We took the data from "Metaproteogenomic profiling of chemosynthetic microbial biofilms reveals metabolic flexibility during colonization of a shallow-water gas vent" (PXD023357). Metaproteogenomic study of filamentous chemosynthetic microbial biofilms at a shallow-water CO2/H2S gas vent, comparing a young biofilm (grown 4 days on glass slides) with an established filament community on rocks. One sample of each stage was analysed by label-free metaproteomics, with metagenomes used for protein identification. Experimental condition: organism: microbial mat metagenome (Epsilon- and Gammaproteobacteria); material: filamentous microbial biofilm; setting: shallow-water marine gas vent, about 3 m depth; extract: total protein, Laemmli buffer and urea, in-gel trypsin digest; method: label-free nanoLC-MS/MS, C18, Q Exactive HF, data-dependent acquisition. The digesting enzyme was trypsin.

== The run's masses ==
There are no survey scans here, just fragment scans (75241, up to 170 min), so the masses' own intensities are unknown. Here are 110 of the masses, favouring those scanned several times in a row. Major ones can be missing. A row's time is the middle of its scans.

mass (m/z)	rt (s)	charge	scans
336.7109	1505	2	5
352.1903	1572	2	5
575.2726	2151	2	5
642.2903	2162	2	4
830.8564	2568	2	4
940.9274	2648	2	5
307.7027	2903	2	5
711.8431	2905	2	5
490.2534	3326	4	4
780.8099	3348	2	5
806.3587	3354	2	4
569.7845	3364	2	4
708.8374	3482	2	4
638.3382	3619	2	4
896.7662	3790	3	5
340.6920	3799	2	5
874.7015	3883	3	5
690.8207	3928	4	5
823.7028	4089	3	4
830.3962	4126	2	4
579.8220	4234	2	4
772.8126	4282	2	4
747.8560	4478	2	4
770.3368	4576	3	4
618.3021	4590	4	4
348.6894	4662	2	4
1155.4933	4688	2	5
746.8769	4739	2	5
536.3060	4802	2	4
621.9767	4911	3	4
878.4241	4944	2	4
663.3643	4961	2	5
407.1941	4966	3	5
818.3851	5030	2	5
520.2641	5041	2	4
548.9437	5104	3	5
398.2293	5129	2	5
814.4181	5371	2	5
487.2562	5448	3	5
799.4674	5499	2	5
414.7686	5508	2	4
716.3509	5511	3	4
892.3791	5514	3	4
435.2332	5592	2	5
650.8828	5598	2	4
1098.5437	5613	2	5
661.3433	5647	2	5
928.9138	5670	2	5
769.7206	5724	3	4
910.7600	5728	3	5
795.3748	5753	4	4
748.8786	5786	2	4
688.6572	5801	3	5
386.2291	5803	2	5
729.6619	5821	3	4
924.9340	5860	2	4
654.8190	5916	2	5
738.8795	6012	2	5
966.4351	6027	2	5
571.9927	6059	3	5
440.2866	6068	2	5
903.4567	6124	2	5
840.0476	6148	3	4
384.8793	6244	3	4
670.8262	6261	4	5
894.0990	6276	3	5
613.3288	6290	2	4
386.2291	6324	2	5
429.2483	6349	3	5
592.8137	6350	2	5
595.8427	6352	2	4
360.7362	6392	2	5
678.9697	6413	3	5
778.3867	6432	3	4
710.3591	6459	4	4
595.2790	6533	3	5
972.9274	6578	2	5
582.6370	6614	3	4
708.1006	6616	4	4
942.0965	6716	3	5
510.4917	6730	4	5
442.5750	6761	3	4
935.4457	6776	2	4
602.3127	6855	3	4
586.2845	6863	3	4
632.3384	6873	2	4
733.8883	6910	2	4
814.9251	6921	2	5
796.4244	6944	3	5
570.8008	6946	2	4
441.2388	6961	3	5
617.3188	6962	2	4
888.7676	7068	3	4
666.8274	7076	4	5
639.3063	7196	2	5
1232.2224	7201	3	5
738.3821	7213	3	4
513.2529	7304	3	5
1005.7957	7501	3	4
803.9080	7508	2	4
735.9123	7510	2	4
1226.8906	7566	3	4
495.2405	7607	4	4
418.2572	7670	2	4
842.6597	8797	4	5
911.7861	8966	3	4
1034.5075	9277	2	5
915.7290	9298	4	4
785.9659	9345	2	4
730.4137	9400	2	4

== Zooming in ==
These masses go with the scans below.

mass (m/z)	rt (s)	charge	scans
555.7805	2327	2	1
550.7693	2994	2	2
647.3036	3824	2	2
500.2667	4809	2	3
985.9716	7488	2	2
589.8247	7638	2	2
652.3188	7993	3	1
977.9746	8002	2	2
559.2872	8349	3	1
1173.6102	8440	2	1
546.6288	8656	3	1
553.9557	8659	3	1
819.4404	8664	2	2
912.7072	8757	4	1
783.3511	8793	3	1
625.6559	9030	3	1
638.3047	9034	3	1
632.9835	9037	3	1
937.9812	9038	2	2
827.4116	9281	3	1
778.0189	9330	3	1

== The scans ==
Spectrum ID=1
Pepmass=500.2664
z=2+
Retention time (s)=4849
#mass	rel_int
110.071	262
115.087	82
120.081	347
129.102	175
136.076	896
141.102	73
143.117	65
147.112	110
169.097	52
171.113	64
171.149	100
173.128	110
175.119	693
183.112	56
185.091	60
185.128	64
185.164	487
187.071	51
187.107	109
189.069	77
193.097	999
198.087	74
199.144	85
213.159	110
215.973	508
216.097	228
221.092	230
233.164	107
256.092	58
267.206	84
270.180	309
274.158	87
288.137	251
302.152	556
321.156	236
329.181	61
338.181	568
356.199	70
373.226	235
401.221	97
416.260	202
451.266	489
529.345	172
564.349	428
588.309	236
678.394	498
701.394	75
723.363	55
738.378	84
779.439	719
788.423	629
Fragment annotation: 175.119 (y1+ +R); 338.181 (y2+ +Y); 451.266 (y3+ +L); 564.349 (y4+ +L); 678.394 (y5+ +N); 779.439 (y6+ +T); 221.092 (b2+ +GY); 321.156 (y2-NH3+); 193.097 (a2+); 198.087 (internal-TN-H2O); 216.097 (internal-TN); 329.181 (internal-TNL); 136.076 (Y immonium)
Interpretation: GYTNLLYR
Chance of being right: 0.95

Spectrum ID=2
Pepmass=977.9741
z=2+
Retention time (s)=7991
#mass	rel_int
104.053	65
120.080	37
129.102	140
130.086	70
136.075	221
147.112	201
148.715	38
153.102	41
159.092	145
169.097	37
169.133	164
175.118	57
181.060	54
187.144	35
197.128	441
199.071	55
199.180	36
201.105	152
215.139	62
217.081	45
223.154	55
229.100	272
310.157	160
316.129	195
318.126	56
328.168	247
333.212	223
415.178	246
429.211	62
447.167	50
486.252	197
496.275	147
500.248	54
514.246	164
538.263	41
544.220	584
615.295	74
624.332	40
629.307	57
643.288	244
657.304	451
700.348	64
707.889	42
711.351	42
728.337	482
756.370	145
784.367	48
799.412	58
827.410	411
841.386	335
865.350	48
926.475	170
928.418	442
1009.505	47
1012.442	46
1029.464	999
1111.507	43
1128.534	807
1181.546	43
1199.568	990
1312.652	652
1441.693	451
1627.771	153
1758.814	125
Fragment annotation: 147.112 (y1+ +K); 333.212 (y3+ +SV); 496.275 (y4+ +Y); 624.332 (y5+ +Q); 784.367 (y6+ +C[Carbamidomethyl]); 841.386 (y7+ +G); 928.418 (y8+ +S); 1029.464 (y9+ +T); 1128.534 (y10+ +V); 1199.568 (y11+ +A); 1312.652 (y12+ +L); 1441.693 (y13+ +E); 1627.771 (y14+ +W); 1758.814 (y15+ +M); 197.128 (b2+ +VP); 328.168 (b3+ +M); 514.246 (b4+ +W); 643.288 (b5+ +E); 756.370 (b6+ +L); 827.410 (b7+ +A); 926.475 (b8+ +V); 129.102 (y1-H2O+); 130.086 (y1-NH3+); 1012.442 (y9-NH3+); 1111.507 (y10-NH3+); 310.157 (b3-H2O+); 1009.505 (b9-H2O+); 169.133 (a2+); 486.252 (a4+); 615.295 (a5+); 799.412 (a7+); 201.105 (internal-PM-CO); 229.100 (internal-PM); 316.129 (internal-WE); 318.126 (internal-MW); 415.178 (internal-PMW); 429.211 (internal-WEL); 447.167 (internal-MWE); 500.248 (internal-WELA); 544.220 (internal-PMWE); 657.304 (internal-PMWEL); 728.337 (internal-PMWELA); 104.053 (M immonium); 136.075 (Y immonium); 159.092 (W immonium)
Interpretation: VPMWELAVTSGC[Carbamidomethyl]QYSVK
Chance of being right: 0.99

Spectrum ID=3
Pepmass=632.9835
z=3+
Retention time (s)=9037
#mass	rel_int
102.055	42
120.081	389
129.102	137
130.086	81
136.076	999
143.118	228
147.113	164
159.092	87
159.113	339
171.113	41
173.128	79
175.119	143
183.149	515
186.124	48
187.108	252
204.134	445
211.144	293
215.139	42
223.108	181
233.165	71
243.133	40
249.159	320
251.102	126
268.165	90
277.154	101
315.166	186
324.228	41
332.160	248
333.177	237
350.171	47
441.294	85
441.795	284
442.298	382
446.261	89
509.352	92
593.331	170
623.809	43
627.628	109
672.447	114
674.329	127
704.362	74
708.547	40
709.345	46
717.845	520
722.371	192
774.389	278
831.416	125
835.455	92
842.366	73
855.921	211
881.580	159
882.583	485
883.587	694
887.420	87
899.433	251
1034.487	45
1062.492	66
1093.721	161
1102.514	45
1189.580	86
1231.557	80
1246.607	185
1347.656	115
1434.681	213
Fragment annotation: no ion series assigned
Interpretation: unassigned

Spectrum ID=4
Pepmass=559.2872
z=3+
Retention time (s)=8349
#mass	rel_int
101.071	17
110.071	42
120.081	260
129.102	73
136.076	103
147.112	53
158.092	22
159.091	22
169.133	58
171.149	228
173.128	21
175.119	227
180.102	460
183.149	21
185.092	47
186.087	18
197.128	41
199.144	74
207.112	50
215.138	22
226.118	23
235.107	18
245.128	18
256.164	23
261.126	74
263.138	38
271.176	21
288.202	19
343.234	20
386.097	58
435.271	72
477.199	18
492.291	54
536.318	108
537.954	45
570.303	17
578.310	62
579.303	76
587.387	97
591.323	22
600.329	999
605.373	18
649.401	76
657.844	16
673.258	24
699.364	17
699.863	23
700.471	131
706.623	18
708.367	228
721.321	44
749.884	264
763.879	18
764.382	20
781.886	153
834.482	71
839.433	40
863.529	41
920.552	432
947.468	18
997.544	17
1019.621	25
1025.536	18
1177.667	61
Fragment annotation: no ion series assigned
Interpretation: unassigned

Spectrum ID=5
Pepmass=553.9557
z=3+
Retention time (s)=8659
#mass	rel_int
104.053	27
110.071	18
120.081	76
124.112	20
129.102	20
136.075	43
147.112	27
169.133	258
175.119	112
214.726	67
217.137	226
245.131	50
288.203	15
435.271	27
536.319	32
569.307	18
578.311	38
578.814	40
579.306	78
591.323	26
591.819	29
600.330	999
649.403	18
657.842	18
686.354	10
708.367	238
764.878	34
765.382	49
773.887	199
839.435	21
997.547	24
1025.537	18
Fragment annotation: 175.119 (y1+ +R); 288.203 (y2+ +I); 435.271 (y3+ +F); 536.319 (y4+ +T); 649.403 (y5+ +L); 657.842 (y11++); 708.367 (y12++ +T); 773.887 (y13++ +M); 245.131 (b2+ +IM); 764.878 (y13-H2O++); 765.382 (y13-NH3++); 217.137 (a2+); 104.053 (M immonium); 120.081 (F immonium)
Interpretation: IMTDPFVGQLTFIR with a sodium ion in place of a proton (+21.982 Da); the site is not settled
Chance of being right: 0.90

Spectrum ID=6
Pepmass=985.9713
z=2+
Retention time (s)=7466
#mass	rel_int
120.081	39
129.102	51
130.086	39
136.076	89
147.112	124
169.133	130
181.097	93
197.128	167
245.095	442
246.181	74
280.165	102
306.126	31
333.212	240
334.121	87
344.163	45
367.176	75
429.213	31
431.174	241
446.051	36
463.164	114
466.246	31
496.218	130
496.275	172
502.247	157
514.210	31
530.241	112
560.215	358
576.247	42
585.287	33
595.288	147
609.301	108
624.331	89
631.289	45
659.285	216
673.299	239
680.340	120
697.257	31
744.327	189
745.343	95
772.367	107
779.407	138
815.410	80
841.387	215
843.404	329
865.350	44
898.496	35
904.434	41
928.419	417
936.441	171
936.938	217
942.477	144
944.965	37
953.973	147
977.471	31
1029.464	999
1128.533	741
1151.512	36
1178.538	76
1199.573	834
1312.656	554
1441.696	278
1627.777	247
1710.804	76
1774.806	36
Against scan 2, this peptide measures about 15.99 Da heavier. Recurring here: scan 2's y7+, y8+, y9+, y10+, y11+, y12+, y13+ and y14+. Moved by the same mass: that scan's b3+ to 344.163, b4+ to 530.241, b5+ to 659.285, b6+ to 772.367, b7+ to 843.404.
Fragment annotation: 147.112 (y1+ +K); 246.181 (y2+ +V); 333.212 (y3+ +S); 496.275 (y4+ +Y); 624.331 (y5+ +Q); 841.387 (y7+ +GC[Carbamidomethyl]); 928.419 (y8+ +S); 1029.464 (y9+ +T); 1128.533 (y10+ +V); 1199.573 (y11+ +A); 1312.656 (y12+ +L); 1441.696 (y13+ +E); 1627.777 (y14+ +W); 1774.806 (y15+ +M[Oxidation]); 936.441 (y16++ +P); 197.128 (b2+ +VP); 344.163 (b3+ +M[Oxidation]); 530.241 (b4+ +W); 659.285 (b5+ +E); 772.367 (b6+ +L); 843.404 (b7+ +A); 942.477 (b8+ +V); 129.102 (y1-H2O+); 130.086 (y1-NH3+); 1710.804 (y15-CH4SO+); 904.434 (y16-CH4SO++); 280.165 (b3-CH4SO+); 466.246 (b4-CH4SO+); 595.288 (b5-CH4SO+); 779.407 (b7-CH4SO+); 169.133 (a2+); 502.247 (a4+); 631.289 (a5+); 815.410 (a7+); 953.973 (parent-CH4SO++); 245.095 (internal-PM[Oxidation]); 306.126 (internal-M[Oxidation]W-CO); 334.121 (internal-M[Oxidation]W); 429.213 (internal-WEL); 431.174 (internal-PM[Oxidation]W); 463.164 (internal-M[Oxidation]WE); 560.215 (internal-PM[Oxidation]WE); 576.247 (internal-M[Oxidation]WEL); 673.299 (internal-PM[Oxidation]WEL); 136.076 (Y immonium); 936.938 (y16++ 13C)
Interpretation: VPM[Oxidation]WELAVTSGC[Carbamidomethyl]QYSVK
Chance of being right: 0.99

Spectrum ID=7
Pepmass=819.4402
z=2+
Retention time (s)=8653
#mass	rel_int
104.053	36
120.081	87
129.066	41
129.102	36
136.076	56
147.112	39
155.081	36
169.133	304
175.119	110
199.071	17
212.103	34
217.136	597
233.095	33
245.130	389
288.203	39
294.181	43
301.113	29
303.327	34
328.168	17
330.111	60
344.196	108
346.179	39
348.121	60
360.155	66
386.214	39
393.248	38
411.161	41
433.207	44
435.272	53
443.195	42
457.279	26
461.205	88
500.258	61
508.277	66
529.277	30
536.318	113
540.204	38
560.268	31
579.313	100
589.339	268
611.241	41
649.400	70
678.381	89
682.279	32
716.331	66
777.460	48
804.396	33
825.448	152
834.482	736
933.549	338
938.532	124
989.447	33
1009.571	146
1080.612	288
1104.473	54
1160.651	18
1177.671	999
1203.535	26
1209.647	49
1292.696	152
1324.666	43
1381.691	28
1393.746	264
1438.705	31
Against scan 5, this peptide measures about 21.98 Da lighter. The peaks in common include scan 5's b2+, y1+, y2+, y3+, y4+ and y5+.
Fragment annotation: 175.119 (y1+ +R); 288.203 (y2+ +I); 435.272 (y3+ +F); 536.318 (y4+ +T); 649.400 (y5+ +L); 777.460 (y6+ +Q); 834.482 (y7+ +G); 933.549 (y8+ +V); 1080.612 (y9+ +F); 1177.671 (y10+ +P); 589.339 (y10++); 1292.696 (y11+ +D); 1393.746 (y12+ +T); 245.130 (b2+ +IM); 346.179 (b3+ +T); 461.205 (b4+ +D); 804.396 (b7+ +PFV); 1160.651 (y10-NH3+); 328.168 (b3-H2O+); 443.195 (b4-H2O+); 217.136 (a2+); 433.207 (a4+); 233.095 (internal-MT); 330.111 (internal-MTD-H2O); 344.196 (internal-PFV); 348.121 (internal-MTD); 360.155 (internal-DPF); 529.277 (internal-PFVGQ); 104.053 (M immonium); 120.081 (F immonium)
Interpretation: IMTDPFVGQLTFIR
Chance of being right: 0.99
Probably mixed in: AGAGGDEAALFVADVFK, 2+, precursor 819.41. Ions: 129.066 (b2+); 147.112 (y1+); 294.181 (y2+); 393.248 (y3+); 508.277 (y4+); 579.313 (y5+); 678.381 (y6+); 825.448 (y7+); 938.532 (y8+); 1009.571 (y9+); 1209.647 (y11+); 1381.691 (y13+)

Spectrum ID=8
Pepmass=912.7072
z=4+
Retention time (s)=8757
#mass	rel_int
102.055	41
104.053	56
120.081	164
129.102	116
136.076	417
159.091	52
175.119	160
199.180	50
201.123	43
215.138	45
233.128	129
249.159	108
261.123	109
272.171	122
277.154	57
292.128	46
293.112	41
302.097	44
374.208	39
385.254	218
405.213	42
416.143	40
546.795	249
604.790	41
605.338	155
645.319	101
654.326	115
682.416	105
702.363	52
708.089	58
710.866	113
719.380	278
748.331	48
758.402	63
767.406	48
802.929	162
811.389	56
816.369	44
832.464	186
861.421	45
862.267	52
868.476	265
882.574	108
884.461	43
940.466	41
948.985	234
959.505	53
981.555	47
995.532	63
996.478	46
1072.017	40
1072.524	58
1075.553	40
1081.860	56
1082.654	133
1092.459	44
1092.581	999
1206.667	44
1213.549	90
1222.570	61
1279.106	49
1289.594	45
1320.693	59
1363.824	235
Fragment annotation: no ion series assigned
Interpretation: not identified

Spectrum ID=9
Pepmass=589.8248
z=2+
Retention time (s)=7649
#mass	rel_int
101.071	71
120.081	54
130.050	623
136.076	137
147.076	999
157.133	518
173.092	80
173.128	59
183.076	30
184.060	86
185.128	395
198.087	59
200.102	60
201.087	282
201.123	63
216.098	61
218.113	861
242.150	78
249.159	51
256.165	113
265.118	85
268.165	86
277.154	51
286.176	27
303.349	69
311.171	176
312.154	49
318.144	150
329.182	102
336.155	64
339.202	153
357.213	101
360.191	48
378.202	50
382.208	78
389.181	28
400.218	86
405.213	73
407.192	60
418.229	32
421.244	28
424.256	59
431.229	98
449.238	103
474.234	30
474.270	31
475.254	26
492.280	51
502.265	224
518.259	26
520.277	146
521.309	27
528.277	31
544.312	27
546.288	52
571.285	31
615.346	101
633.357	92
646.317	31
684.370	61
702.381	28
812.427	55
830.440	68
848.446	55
Fragment annotation: 147.076 (y1+ +Q); 218.113 (y2+ +A); 418.229 (y4+ +SI); 546.288 (y5+ +Q); 185.128 (b2+ +AL); 286.176 (b3+ +T); 357.213 (b4+ +A); 520.277 (b5+ +Y); 633.357 (b6+ +I); 848.446 (b8+ +QS); 130.050 (y1-NH3+); 200.102 (y2-H2O+); 201.087 (y2-NH3+); 400.218 (y4-H2O+); 528.277 (y5-H2O+); 268.165 (b3-H2O+); 339.202 (b4-H2O+); 502.265 (b5-H2O+); 615.346 (b6-H2O+); 830.440 (b8-H2O+); 157.133 (a2+); 492.280 (a5+); 173.092 (internal-TA); 173.128 (internal-SI-CO); 198.087 (internal-QS-H2O); 201.123 (internal-SI); 216.098 (internal-QS); 242.150 (internal-IQ); 249.159 (internal-YI-CO); 277.154 (internal-YI); 311.171 (internal-IQS-H2O); 318.144 (internal-TAY-H2O); 329.182 (internal-IQS); 336.155 (internal-TAY); 405.213 (internal-YIQ); 449.238 (internal-LTAY); 101.071 (Q immonium); 136.076 (Y immonium)
Interpretation: ALTAYIQSIAQ
Chance of being right: 0.99

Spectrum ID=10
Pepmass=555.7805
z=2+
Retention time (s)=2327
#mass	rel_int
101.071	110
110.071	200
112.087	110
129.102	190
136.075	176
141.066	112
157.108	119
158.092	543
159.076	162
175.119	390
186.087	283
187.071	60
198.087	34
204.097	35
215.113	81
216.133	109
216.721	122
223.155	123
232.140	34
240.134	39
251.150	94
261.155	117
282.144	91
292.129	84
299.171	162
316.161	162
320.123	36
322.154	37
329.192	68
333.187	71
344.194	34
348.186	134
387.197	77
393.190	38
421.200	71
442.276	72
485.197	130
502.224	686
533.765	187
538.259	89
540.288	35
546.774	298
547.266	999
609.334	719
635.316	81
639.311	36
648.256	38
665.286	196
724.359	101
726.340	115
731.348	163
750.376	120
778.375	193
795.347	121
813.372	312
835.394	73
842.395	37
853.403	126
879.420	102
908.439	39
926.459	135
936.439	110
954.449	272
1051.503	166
Fragment annotation: no ion series assigned
Interpretation: no confident match

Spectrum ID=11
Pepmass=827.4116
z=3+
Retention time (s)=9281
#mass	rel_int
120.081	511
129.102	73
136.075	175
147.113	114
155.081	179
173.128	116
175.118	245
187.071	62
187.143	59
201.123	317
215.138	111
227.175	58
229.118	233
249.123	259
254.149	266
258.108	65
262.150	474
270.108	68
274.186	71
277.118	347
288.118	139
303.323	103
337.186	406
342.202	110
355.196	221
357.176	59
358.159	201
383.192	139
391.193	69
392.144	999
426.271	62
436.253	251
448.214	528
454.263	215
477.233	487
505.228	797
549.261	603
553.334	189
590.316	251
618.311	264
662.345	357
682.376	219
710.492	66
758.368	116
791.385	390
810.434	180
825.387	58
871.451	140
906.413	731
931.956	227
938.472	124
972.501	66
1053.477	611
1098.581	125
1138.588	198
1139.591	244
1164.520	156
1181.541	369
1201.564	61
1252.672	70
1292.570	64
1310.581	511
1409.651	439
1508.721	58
Fragment annotation: 175.118 (y1+ +R); 262.150 (y2+ +S); 391.193 (y3+ +E); 448.214 (y4+ +G); 549.261 (y5+ +T); 662.345 (y6+ +L); 791.385 (y7+ +E); 906.413 (y8+ +D); 1053.477 (y9+ +F); 1181.541 (y10+ +Q); 1310.581 (y11+ +E); 1409.651 (y12+ +V); 1508.721 (y13+ +V); 931.956 (y17++); 277.118 (b2+ +FE); 392.144 (b3+ +D); 505.228 (b4+ +I); 618.311 (b5+ +I); 871.451 (b8+ +PGV); 972.501 (b9+ +T); 1164.520 (y10-NH3+); 1292.570 (y11-H2O+); 249.123 (a2+); 477.233 (a4+); 590.316 (a5+); 155.081 (internal-PG); 173.128 (internal-VT-CO); 187.071 (internal-GE); 187.143 (internal-LT-CO); 201.123 (internal-VT); 215.138 (internal-LT); 227.175 (internal-II); 229.118 (internal-DI); 254.149 (internal-PGV); 258.108 (internal-EQ); 270.108 (internal-TGE-H2O); 288.118 (internal-TGE); 342.202 (internal-DII); 355.196 (internal-PGVT); 357.176 (internal-VEQ); 358.159 (internal-EDI); 454.263 (internal-PGVTV); 553.334 (internal-PGVTVV); 120.081 (F immonium)
Interpretation: FEDIIPGVTVVEQFDELTGESR
Chance of being right: 0.99

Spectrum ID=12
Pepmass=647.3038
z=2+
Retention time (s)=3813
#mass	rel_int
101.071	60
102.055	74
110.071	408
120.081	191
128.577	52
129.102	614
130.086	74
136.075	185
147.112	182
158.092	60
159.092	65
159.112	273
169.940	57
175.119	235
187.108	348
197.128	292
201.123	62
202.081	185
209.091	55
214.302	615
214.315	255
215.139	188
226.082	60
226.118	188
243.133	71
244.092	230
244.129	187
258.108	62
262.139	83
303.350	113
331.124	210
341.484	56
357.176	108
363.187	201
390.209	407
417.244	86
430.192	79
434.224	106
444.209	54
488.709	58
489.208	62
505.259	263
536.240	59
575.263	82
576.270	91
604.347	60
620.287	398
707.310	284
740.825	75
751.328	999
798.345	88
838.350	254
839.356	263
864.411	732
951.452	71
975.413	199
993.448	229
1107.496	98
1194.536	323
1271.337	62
Fragment annotation: 147.112 (y1+ +K); 262.139 (y2+ +D); 363.187 (y3+ +T); 434.224 (y4+ +A); 505.259 (y5+ +A); 620.287 (y6+ +D); 751.328 (y7+ +M); 864.411 (y8+ +L); 993.448 (y9+ +E); 1107.496 (y10+ +N); 1194.536 (y11+ +S); 187.108 (b2+ +VS); 430.192 (b4+ +NE); 129.102 (y1-H2O+); 130.086 (y1-NH3+); 244.129 (y2-H2O+); 159.112 (a2+); 202.081 (internal-SN); 215.139 (internal-EL-CO); 226.082 (internal-NE-H2O); 243.133 (internal-EL); 244.092 (internal-NE); 258.108 (internal-DAA); 331.124 (internal-SNE); 357.176 (internal-NEL); 444.209 (internal-SNEL); 102.055 (E immonium)
Interpretation: VSNELMDAATDK
Chance of being right: 0.99

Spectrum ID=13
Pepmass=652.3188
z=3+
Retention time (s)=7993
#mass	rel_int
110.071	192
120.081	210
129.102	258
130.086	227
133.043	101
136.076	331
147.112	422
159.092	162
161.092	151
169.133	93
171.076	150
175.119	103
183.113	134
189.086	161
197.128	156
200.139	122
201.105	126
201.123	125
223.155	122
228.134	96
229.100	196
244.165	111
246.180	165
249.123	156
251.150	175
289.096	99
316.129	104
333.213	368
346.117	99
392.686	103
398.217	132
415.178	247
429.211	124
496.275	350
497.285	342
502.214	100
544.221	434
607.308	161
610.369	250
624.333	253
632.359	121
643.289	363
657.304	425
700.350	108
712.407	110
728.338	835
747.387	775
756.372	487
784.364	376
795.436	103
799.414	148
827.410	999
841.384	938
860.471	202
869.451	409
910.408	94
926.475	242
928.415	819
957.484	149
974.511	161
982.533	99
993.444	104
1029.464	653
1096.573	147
Same neutral mass as scan 2, in a different charge state and at about the same time. Shared peaks include scan 2's y1+, y3+, y4+, y5+, y6+, y7+, y8+ and y9+.
Fragment annotation: 147.112 (y1+ +K); 246.180 (y2+ +V); 333.213 (y3+ +S); 496.275 (y4+ +Y); 624.333 (y5+ +Q); 784.364 (y6+ +C[Carbamidomethyl]); 392.686 (y6++); 841.384 (y7+ +G); 928.415 (y8+ +S); 1029.464 (y9+ +T); 197.128 (b2+ +VP); 643.289 (b5+ +MWE); 756.372 (b6+ +L); 827.410 (b7+ +A); 926.475 (b8+ +V); 129.102 (y1-H2O+); 130.086 (y1-NH3+); 607.308 (y5-NH3+); 910.408 (y8-H2O+); 169.133 (a2+); 799.414 (a7+); 161.092 (internal-TS-CO); 171.076 (internal-TS-H2O); 183.113 (internal-VT-H2O); 189.086 (internal-TS); 201.105 (internal-PM-CO); 201.123 (internal-VT); 229.100 (internal-PM); 289.096 (internal-C[Carbamidomethyl]Q); 316.129 (internal-WE); 346.117 (internal-GC[Carbamidomethyl]Q); 415.178 (internal-PMW); 429.211 (internal-WEL); 544.221 (internal-PMWE); 657.304 (internal-PMWEL); 728.338 (internal-PMWELA); 133.043 (C(cam) immonium); 136.076 (Y immonium); 159.092 (W immonium)
Interpretation: VPMWELAVTSGC[Carbamidomethyl]QYSVK
Chance of being right: 0.99

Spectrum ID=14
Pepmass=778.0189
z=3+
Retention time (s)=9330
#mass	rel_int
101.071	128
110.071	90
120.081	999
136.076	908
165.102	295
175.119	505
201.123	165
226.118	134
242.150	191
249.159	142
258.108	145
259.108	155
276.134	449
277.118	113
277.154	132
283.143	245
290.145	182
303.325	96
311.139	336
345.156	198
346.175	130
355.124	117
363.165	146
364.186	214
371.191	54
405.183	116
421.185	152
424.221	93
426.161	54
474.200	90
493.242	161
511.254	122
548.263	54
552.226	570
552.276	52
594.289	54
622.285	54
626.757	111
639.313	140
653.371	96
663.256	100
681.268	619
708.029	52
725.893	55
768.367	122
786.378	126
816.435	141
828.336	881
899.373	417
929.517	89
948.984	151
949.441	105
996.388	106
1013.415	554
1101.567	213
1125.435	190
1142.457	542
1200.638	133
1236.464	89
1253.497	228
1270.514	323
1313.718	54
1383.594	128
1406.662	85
Fragment annotation: 175.119 (y1+ +R); 290.145 (y2+ +D); 421.185 (y3+ +M); 552.226 (y4+ +M); 681.268 (y5+ +E); 828.336 (y6+ +F); 899.373 (y7+ +A); 1013.415 (y8+ +N); 1142.457 (y9+ +E); 1270.514 (y10+ +Q); 1383.594 (y11+ +L); 276.134 (b2+ +FQ); 363.165 (b3+ +S); 639.313 (b5+ +LY); 786.378 (b6+ +F); 949.441 (b7+ +Y); 663.256 (y5-H2O+); 996.388 (y8-NH3+); 1125.435 (y9-NH3+); 1253.497 (y10-NH3+); 626.757 (y10-H2O++); 259.108 (b2-NH3+); 345.156 (b3-H2O+); 622.285 (b5-NH3+); 768.367 (b6-H2O+); 201.123 (internal-SL); 242.150 (internal-LQ); 249.159 (internal-LY-CO); 258.108 (internal-QE); 277.118 (internal-FE); 277.154 (internal-LY); 283.143 (internal-YF-CO); 311.139 (internal-YF); 346.175 (internal-SLY-H2O); 364.186 (internal-SLY); 371.191 (internal-LQE); 424.221 (internal-LYF); 474.200 (internal-YFY); 511.254 (internal-SLYF); 101.071 (Q immonium); 120.081 (F immonium); 136.076 (Y immonium)
Interpretation: FQSLYFYLQENAFEMMDR
Chance of being right: 0.99

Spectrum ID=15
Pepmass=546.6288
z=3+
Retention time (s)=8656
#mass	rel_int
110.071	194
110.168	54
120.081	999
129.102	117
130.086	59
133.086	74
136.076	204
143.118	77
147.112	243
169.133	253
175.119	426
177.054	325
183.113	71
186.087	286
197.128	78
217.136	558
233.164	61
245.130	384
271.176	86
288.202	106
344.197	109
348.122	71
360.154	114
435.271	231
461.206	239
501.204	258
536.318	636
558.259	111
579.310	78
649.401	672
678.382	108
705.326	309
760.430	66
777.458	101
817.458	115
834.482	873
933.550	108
The same neutral mass as scan 7, at another charge and at about the same time. The peaks in common include that scan's y1+, y2+, y3+, y4+, y5+, y6+, y7+ and y8+.
Fragment annotation: 175.119 (y1+ +R); 288.202 (y2+ +I); 435.271 (y3+ +F); 536.318 (y4+ +T); 649.401 (y5+ +L); 777.458 (y6+ +Q); 834.482 (y7+ +G); 933.550 (y8+ +V); 245.130 (b2+ +IM); 461.206 (b4+ +TD); 558.259 (b5+ +P); 705.326 (b6+ +F); 271.176 (y2-NH3+); 760.430 (y6-NH3+); 817.458 (y7-NH3+); 217.136 (a2+); 186.087 (internal-GQ); 344.197 (internal-PFV); 348.122 (internal-MTD); 360.154 (internal-DPF); 120.081 (F immonium)
Interpretation: IMTDPFVGQLTFIR
Chance of being right: 0.99

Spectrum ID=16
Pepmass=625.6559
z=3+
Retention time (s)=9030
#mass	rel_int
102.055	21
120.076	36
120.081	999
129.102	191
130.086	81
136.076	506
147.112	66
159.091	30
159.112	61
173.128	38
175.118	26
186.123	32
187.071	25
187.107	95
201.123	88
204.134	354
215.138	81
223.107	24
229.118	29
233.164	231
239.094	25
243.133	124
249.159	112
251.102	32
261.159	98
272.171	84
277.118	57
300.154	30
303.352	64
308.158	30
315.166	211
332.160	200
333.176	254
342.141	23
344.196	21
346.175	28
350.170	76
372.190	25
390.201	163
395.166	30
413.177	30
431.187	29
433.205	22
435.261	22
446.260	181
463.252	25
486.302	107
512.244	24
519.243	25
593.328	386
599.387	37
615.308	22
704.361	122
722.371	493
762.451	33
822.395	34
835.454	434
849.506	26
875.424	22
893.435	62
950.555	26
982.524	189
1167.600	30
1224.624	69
Fragment annotation: 147.112 (y1+ +K); 204.134 (y2+ +G); 333.176 (y3+ +E); 446.260 (y4+ +L); 593.328 (y5+ +F); 722.371 (y6+ +E); 835.454 (y7+ +L); 982.524 (y8+ +F); 1167.600 (y11+ +GGA); 1224.624 (y12+ +G); 187.107 (b2+ +VS); 350.170 (b3+ +Y); 463.252 (b4+ +I); 822.395 (b9+); 893.435 (b10+ +A); 129.102 (y1-H2O+); 130.086 (y1-NH3+); 186.123 (y2-H2O+); 315.166 (y3-H2O+); 704.361 (y6-H2O+); 332.160 (b3-H2O+); 875.424 (b10-H2O+); 159.112 (a2+); 435.261 (a4+); 173.128 (internal-IS-CO); 187.071 (internal-EG); 201.123 (internal-IS); 215.138 (internal-LE-CO); 223.107 (internal-SY-CO); 233.164 (internal-FL-CO); 243.133 (internal-LE); 251.102 (internal-SY); 261.159 (internal-FL); 277.118 (internal-EF); 300.154 (internal-LEG); 372.190 (internal-FLE-H2O); 390.201 (internal-FLE); 519.243 (internal-EFLE); 102.055 (E immonium); 120.081 (F immonium); 136.076 (Y immonium)
Interpretation: VSYISTGGGAFLEFLEGK
Chance of being right: 0.99

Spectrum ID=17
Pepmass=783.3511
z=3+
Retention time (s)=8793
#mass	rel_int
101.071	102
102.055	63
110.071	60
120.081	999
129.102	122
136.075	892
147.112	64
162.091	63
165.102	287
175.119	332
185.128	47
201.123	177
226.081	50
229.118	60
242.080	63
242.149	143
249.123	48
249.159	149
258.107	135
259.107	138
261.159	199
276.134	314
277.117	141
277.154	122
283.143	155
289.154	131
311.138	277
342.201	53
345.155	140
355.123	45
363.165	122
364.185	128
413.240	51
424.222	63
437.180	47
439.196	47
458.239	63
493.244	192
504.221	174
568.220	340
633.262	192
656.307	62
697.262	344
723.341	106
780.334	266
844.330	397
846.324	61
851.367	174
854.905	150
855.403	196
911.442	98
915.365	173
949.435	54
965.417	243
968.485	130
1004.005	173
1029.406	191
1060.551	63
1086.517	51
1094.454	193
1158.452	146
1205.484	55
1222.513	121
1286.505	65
Against scan 14, the neutral mass is about 16.00 Da heavier. Shared peaks include that scan's b2+, b3+, b7+ and y1+. Shifted by that mass: scan 14's y3+ to 437.180, y4+ to 568.220, y5+ to 697.262, y6+ to 844.330, y7+ to 915.365.
Fragment annotation: 175.119 (y1+ +R); 437.180 (y3+ +M[Oxidation]D); 568.220 (y4+ +M); 697.262 (y5+ +E); 844.330 (y6+ +F); 915.365 (y7+ +A); 1029.406 (y8+ +N); 1158.452 (y9+ +E); 1286.505 (y10+ +Q); 276.134 (b2+ +FQ); 363.165 (b3+ +S); 949.435 (b7+); 504.221 (y4-CH4SO+); 633.262 (y5-CH4SO+); 780.334 (y6-CH4SO+); 851.367 (y7-CH4SO+); 965.417 (y8-CH4SO+); 1094.454 (y9-CH4SO+); 1222.513 (y10-CH4SO+); 259.107 (b2-NH3+); 345.155 (b3-H2O+); 458.239 (b4-H2O+); 201.123 (internal-SL); 242.149 (internal-LQ); 249.123 (internal-FE-CO); 249.159 (internal-LY-CO); 258.107 (internal-QE); 277.117 (internal-FE); 277.154 (internal-LY); 283.143 (internal-YF-CO); 311.138 (internal-YF); 364.185 (internal-SLY); 424.222 (internal-LYF); 101.071 (Q immonium); 102.055 (E immonium); 120.081 (F immonium); 136.075 (Y immonium)
Interpretation: FQSLYFYLQENAFEMM[Oxidation]DR
Chance of being right: 0.95

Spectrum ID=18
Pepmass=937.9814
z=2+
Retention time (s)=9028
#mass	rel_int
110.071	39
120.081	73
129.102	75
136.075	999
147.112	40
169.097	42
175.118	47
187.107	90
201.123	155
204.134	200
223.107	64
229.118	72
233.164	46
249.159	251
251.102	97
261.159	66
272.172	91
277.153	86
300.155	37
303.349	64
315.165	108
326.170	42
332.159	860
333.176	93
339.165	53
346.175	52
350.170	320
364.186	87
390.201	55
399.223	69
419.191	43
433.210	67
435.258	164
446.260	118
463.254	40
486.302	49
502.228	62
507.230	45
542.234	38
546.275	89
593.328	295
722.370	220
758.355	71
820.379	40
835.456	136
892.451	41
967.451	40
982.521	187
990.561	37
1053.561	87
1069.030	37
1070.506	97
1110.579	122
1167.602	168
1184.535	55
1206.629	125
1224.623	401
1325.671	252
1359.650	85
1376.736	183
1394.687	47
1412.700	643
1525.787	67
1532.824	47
The same neutral mass as scan 16, in a different charge state and at about the same time. Recurring here: that scan's y3+, y4+, y5+, y6+, y7+, y8+, y11+ and y12+.
Fragment annotation: 147.112 (y1+ +K); 204.134 (y2+ +G); 333.176 (y3+ +E); 446.260 (y4+ +L); 593.328 (y5+ +F); 722.370 (y6+ +E); 835.456 (y7+ +L); 982.521 (y8+ +F); 1053.561 (y9+ +A); 1110.579 (y10+ +G); 1167.602 (y11+ +G); 1224.623 (y12+ +G); 1325.671 (y13+ +T); 1412.700 (y14+ +S); 1525.787 (y15+ +I); 187.107 (b2+ +VS); 350.170 (b3+ +Y); 463.254 (b4+ +I); 129.102 (y1-H2O+); 315.165 (y3-H2O+); 1394.687 (y14-H2O+); 169.097 (b2-H2O+); 332.159 (b3-H2O+); 435.258 (a4+); 201.123 (internal-IS); 223.107 (internal-SY-CO); 233.164 (internal-FL-CO); 249.159 (internal-YI-CO); 251.102 (internal-SY); 261.159 (internal-FL); 277.153 (internal-YI); 300.155 (internal-LEG); 346.175 (internal-SYI-H2O); 364.186 (internal-SYI); 390.201 (internal-FLE); 120.081 (F immonium); 136.075 (Y immonium)
Interpretation: VSYISTGGGAFLEFLEGK
Chance of being right: 0.99

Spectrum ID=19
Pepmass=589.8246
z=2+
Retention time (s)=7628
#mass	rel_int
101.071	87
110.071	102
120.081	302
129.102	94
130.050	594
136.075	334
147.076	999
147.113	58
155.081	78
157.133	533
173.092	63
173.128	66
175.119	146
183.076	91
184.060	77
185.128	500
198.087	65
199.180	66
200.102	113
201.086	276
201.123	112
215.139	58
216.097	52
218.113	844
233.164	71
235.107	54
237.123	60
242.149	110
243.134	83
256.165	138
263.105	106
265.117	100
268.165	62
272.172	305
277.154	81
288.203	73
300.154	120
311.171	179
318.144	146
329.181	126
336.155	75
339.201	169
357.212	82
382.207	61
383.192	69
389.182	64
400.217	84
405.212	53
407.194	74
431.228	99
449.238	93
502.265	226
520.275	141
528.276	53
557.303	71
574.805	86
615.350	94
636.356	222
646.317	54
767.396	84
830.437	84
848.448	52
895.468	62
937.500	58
Same precursor as scan 9 and at about the same time. The peaks in common include scan 9's b2+, b4+, b5+, b8+, y1+ and y2+.
Fragment annotation: 147.076 (y1+ +Q); 218.113 (y2+ +A); 185.128 (b2+ +AL); 357.212 (b4+ +TA); 520.275 (b5+ +Y); 848.448 (b8+ +IQS); 130.050 (y1-NH3+); 200.102 (y2-H2O+); 201.086 (y2-NH3+); 400.217 (y4-H2O+); 528.276 (y5-H2O+); 268.165 (b3-H2O+); 339.201 (b4-H2O+); 502.265 (b5-H2O+); 615.350 (b6-H2O+); 830.437 (b8-H2O+); 157.133 (a2+); 155.081 (internal-TA-H2O); 173.092 (internal-TA); 173.128 (internal-SI-CO); 198.087 (internal-QS-H2O); 201.123 (internal-SI); 215.139 (internal-LT); 216.097 (internal-QS); 235.107 (internal-AY); 242.149 (internal-IQ); 277.154 (internal-YI); 311.171 (internal-IQS-H2O); 318.144 (internal-TAY-H2O); 329.181 (internal-IQS); 336.155 (internal-TAY); 405.212 (internal-YIQ); 449.238 (internal-LTAY); 101.071 (Q immonium); 136.075 (Y immonium)
Interpretation: ALTAYIQSIAQ
Chance of being right: 0.95

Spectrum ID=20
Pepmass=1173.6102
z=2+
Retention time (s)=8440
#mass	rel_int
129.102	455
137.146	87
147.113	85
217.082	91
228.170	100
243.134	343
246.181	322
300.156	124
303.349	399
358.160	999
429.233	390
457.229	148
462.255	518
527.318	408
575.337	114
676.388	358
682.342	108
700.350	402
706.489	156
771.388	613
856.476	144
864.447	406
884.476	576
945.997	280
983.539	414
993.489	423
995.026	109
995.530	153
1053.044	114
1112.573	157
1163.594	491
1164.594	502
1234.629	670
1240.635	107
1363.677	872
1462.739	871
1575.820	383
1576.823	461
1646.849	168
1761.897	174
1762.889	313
Fragment annotation: 147.113 (y1+ +K); 246.181 (y2+ +V); 462.255 (y4+ +SE); 575.337 (y5+ +I); 676.388 (y6+ +T); 864.447 (y8+ +GM); 993.489 (y9+ +E); 1163.594 (y11+ +GI); 1234.629 (y12+ +A); 1363.677 (y13+ +E); 682.342 (y13++); 1462.739 (y14+ +V); 1575.820 (y15+ +L); 1646.849 (y16+ +A); 1761.897 (y17+ +D); 995.026 (y19++ +VK); 243.134 (b2+ +LE); 358.160 (b3+ +D); 457.229 (b4+ +V); 700.350 (b6+ +KD); 771.388 (b7+ +A); 884.476 (b8+ +L); 983.539 (b9+ +V); 1112.573 (b10+ +E); 1240.635 (b12+ +AG); 129.102 (y1-H2O+); 228.170 (y2-H2O+); 429.233 (a4+); 856.476 (a8+); 1164.594 (parent-H2O++); 217.082 (internal-SE); 300.156 (internal-DAL); 995.530 (y19++ 13C); 1576.823 (y15+ 13C); 1762.889 (y17+ 13C)
Interpretation: LEDVKDALVEAGIEGMTISEVK
Chance of being right: 0.99

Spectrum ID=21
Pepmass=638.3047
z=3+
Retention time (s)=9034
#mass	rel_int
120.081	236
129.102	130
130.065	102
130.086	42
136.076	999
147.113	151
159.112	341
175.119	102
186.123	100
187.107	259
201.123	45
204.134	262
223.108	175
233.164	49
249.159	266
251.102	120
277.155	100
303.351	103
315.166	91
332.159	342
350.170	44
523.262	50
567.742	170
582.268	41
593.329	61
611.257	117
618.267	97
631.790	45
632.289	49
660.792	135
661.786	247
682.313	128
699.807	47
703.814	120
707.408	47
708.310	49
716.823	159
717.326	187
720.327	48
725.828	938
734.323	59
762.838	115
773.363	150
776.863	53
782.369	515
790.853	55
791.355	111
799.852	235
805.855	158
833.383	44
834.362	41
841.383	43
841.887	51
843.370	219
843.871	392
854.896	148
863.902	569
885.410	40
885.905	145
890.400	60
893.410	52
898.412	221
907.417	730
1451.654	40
Against scan 18, this peptide measures about 37.94 Da heavier. Shared peaks include that scan's b2+, b3+, y1+, y2+ and y5+.
Fragment annotation: 147.113 (y1+ +K); 204.134 (y2+ +G); 593.329 (y5+ +FLE); 631.790 (y12++); 682.313 (y13++ +T); 725.828 (y14++ +S); 782.369 (y15++ +I); 863.902 (y16++ +Y); 907.417 (y17++ +S); 187.107 (b2+ +VS); 350.170 (b3+ +Y); 129.102 (y1-H2O+); 130.086 (y1-NH3+); 186.123 (y2-H2O+); 315.166 (y3-H2O+); 716.823 (y14-H2O++); 773.363 (y15-H2O++); 854.896 (y16-H2O++); 898.412 (y17-H2O++); 332.159 (b3-H2O+); 159.112 (a2+); 201.123 (internal-IS); 223.108 (internal-SY-CO); 249.159 (internal-YI-CO); 251.102 (internal-SY); 277.155 (internal-YI); 120.081 (F immonium); 136.076 (Y immonium); 632.289 (y12++ 13C); 717.326 (y14-H2O++ 13C)
Interpretation: VSYISTGGGAFLEFLEGK with a calcium ion in place of two protons (+37.947 Da) (unlocalised)
Chance of being right: 0.90

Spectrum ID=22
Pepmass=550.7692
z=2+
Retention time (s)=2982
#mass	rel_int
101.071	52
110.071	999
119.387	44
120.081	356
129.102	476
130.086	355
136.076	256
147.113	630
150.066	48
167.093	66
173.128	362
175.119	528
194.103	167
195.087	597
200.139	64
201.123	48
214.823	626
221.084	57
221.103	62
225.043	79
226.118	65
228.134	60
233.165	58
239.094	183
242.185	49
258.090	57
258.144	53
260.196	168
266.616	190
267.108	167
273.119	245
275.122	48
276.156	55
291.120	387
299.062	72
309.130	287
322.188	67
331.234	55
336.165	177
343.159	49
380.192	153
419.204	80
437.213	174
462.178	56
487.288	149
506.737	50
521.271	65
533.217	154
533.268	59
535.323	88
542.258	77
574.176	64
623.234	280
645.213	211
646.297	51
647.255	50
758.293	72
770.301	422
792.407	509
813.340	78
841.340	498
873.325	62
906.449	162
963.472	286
Fragment annotation: 147.113 (y1+ +K); 260.196 (y2+ +I); 331.234 (y3+ +A); 535.323 (y5+ +GF); 792.407 (y7+ +PC[Carbamidomethyl]); 906.449 (y8+ +N); 963.472 (y9+ +G); 195.087 (b2+ +HG); 309.130 (b3+ +N); 623.234 (b6+ +PC[Carbamidomethyl]G); 770.301 (b7+ +F); 841.340 (b8+ +A); 129.102 (y1-H2O+); 130.086 (y1-NH3+); 242.185 (y2-H2O+); 291.120 (b3-H2O+); 167.093 (a2+); 813.340 (a8+); 542.258 (parent-NH3++); 258.090 (internal-PC[Carbamidomethyl]); 462.178 (internal-PC[Carbamidomethyl]GF); 533.217 (internal-PC[Carbamidomethyl]GFA); 646.297 (internal-PC[Carbamidomethyl]GFAI); 110.071 (H immonium); 120.081 (F immonium)
Interpretation: HGNPC[Carbamidomethyl]GFAIK
Chance of being right: 0.99

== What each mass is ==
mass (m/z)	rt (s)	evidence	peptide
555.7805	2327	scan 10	unassigned
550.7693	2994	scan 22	HGNPC[Carbamidomethyl]GFAIK
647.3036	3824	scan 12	VSNELMDAATDK
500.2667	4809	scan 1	GYTNLLYR
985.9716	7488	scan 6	VPM[Oxidation]WELAVTSGC[Carbamidomethyl]QYSVK
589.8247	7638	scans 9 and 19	ALTAYIQSIAQ
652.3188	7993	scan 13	VPMWELAVTSGC[Carbamidomethyl]QYSVK
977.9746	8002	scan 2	VPMWELAVTSGC[Carbamidomethyl]QYSVK
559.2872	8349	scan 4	unassigned
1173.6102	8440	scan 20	LEDVKDALVEAGIEGMTISEVK
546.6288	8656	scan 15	IMTDPFVGQLTFIR
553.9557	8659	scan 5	IMTDPFVGQLTFIR plus a sodium ion in place of a proton (+21.982 Da), site not determined
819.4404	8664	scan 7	IMTDPFVGQLTFIR
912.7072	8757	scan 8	unassigned
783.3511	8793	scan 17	FQSLYFYLQENAFEMM[Oxidation]DR
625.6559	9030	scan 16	VSYISTGGGAFLEFLEGK
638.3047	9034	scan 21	VSYISTGGGAFLEFLEGK plus a calcium ion in place of two protons (+37.947 Da), site not determined
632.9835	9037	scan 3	unassigned
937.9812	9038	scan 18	VSYISTGGGAFLEFLEGK
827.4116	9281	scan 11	FEDIIPGVTVVEQFDELTGESR
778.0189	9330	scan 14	FQSLYFYLQENAFEMMDR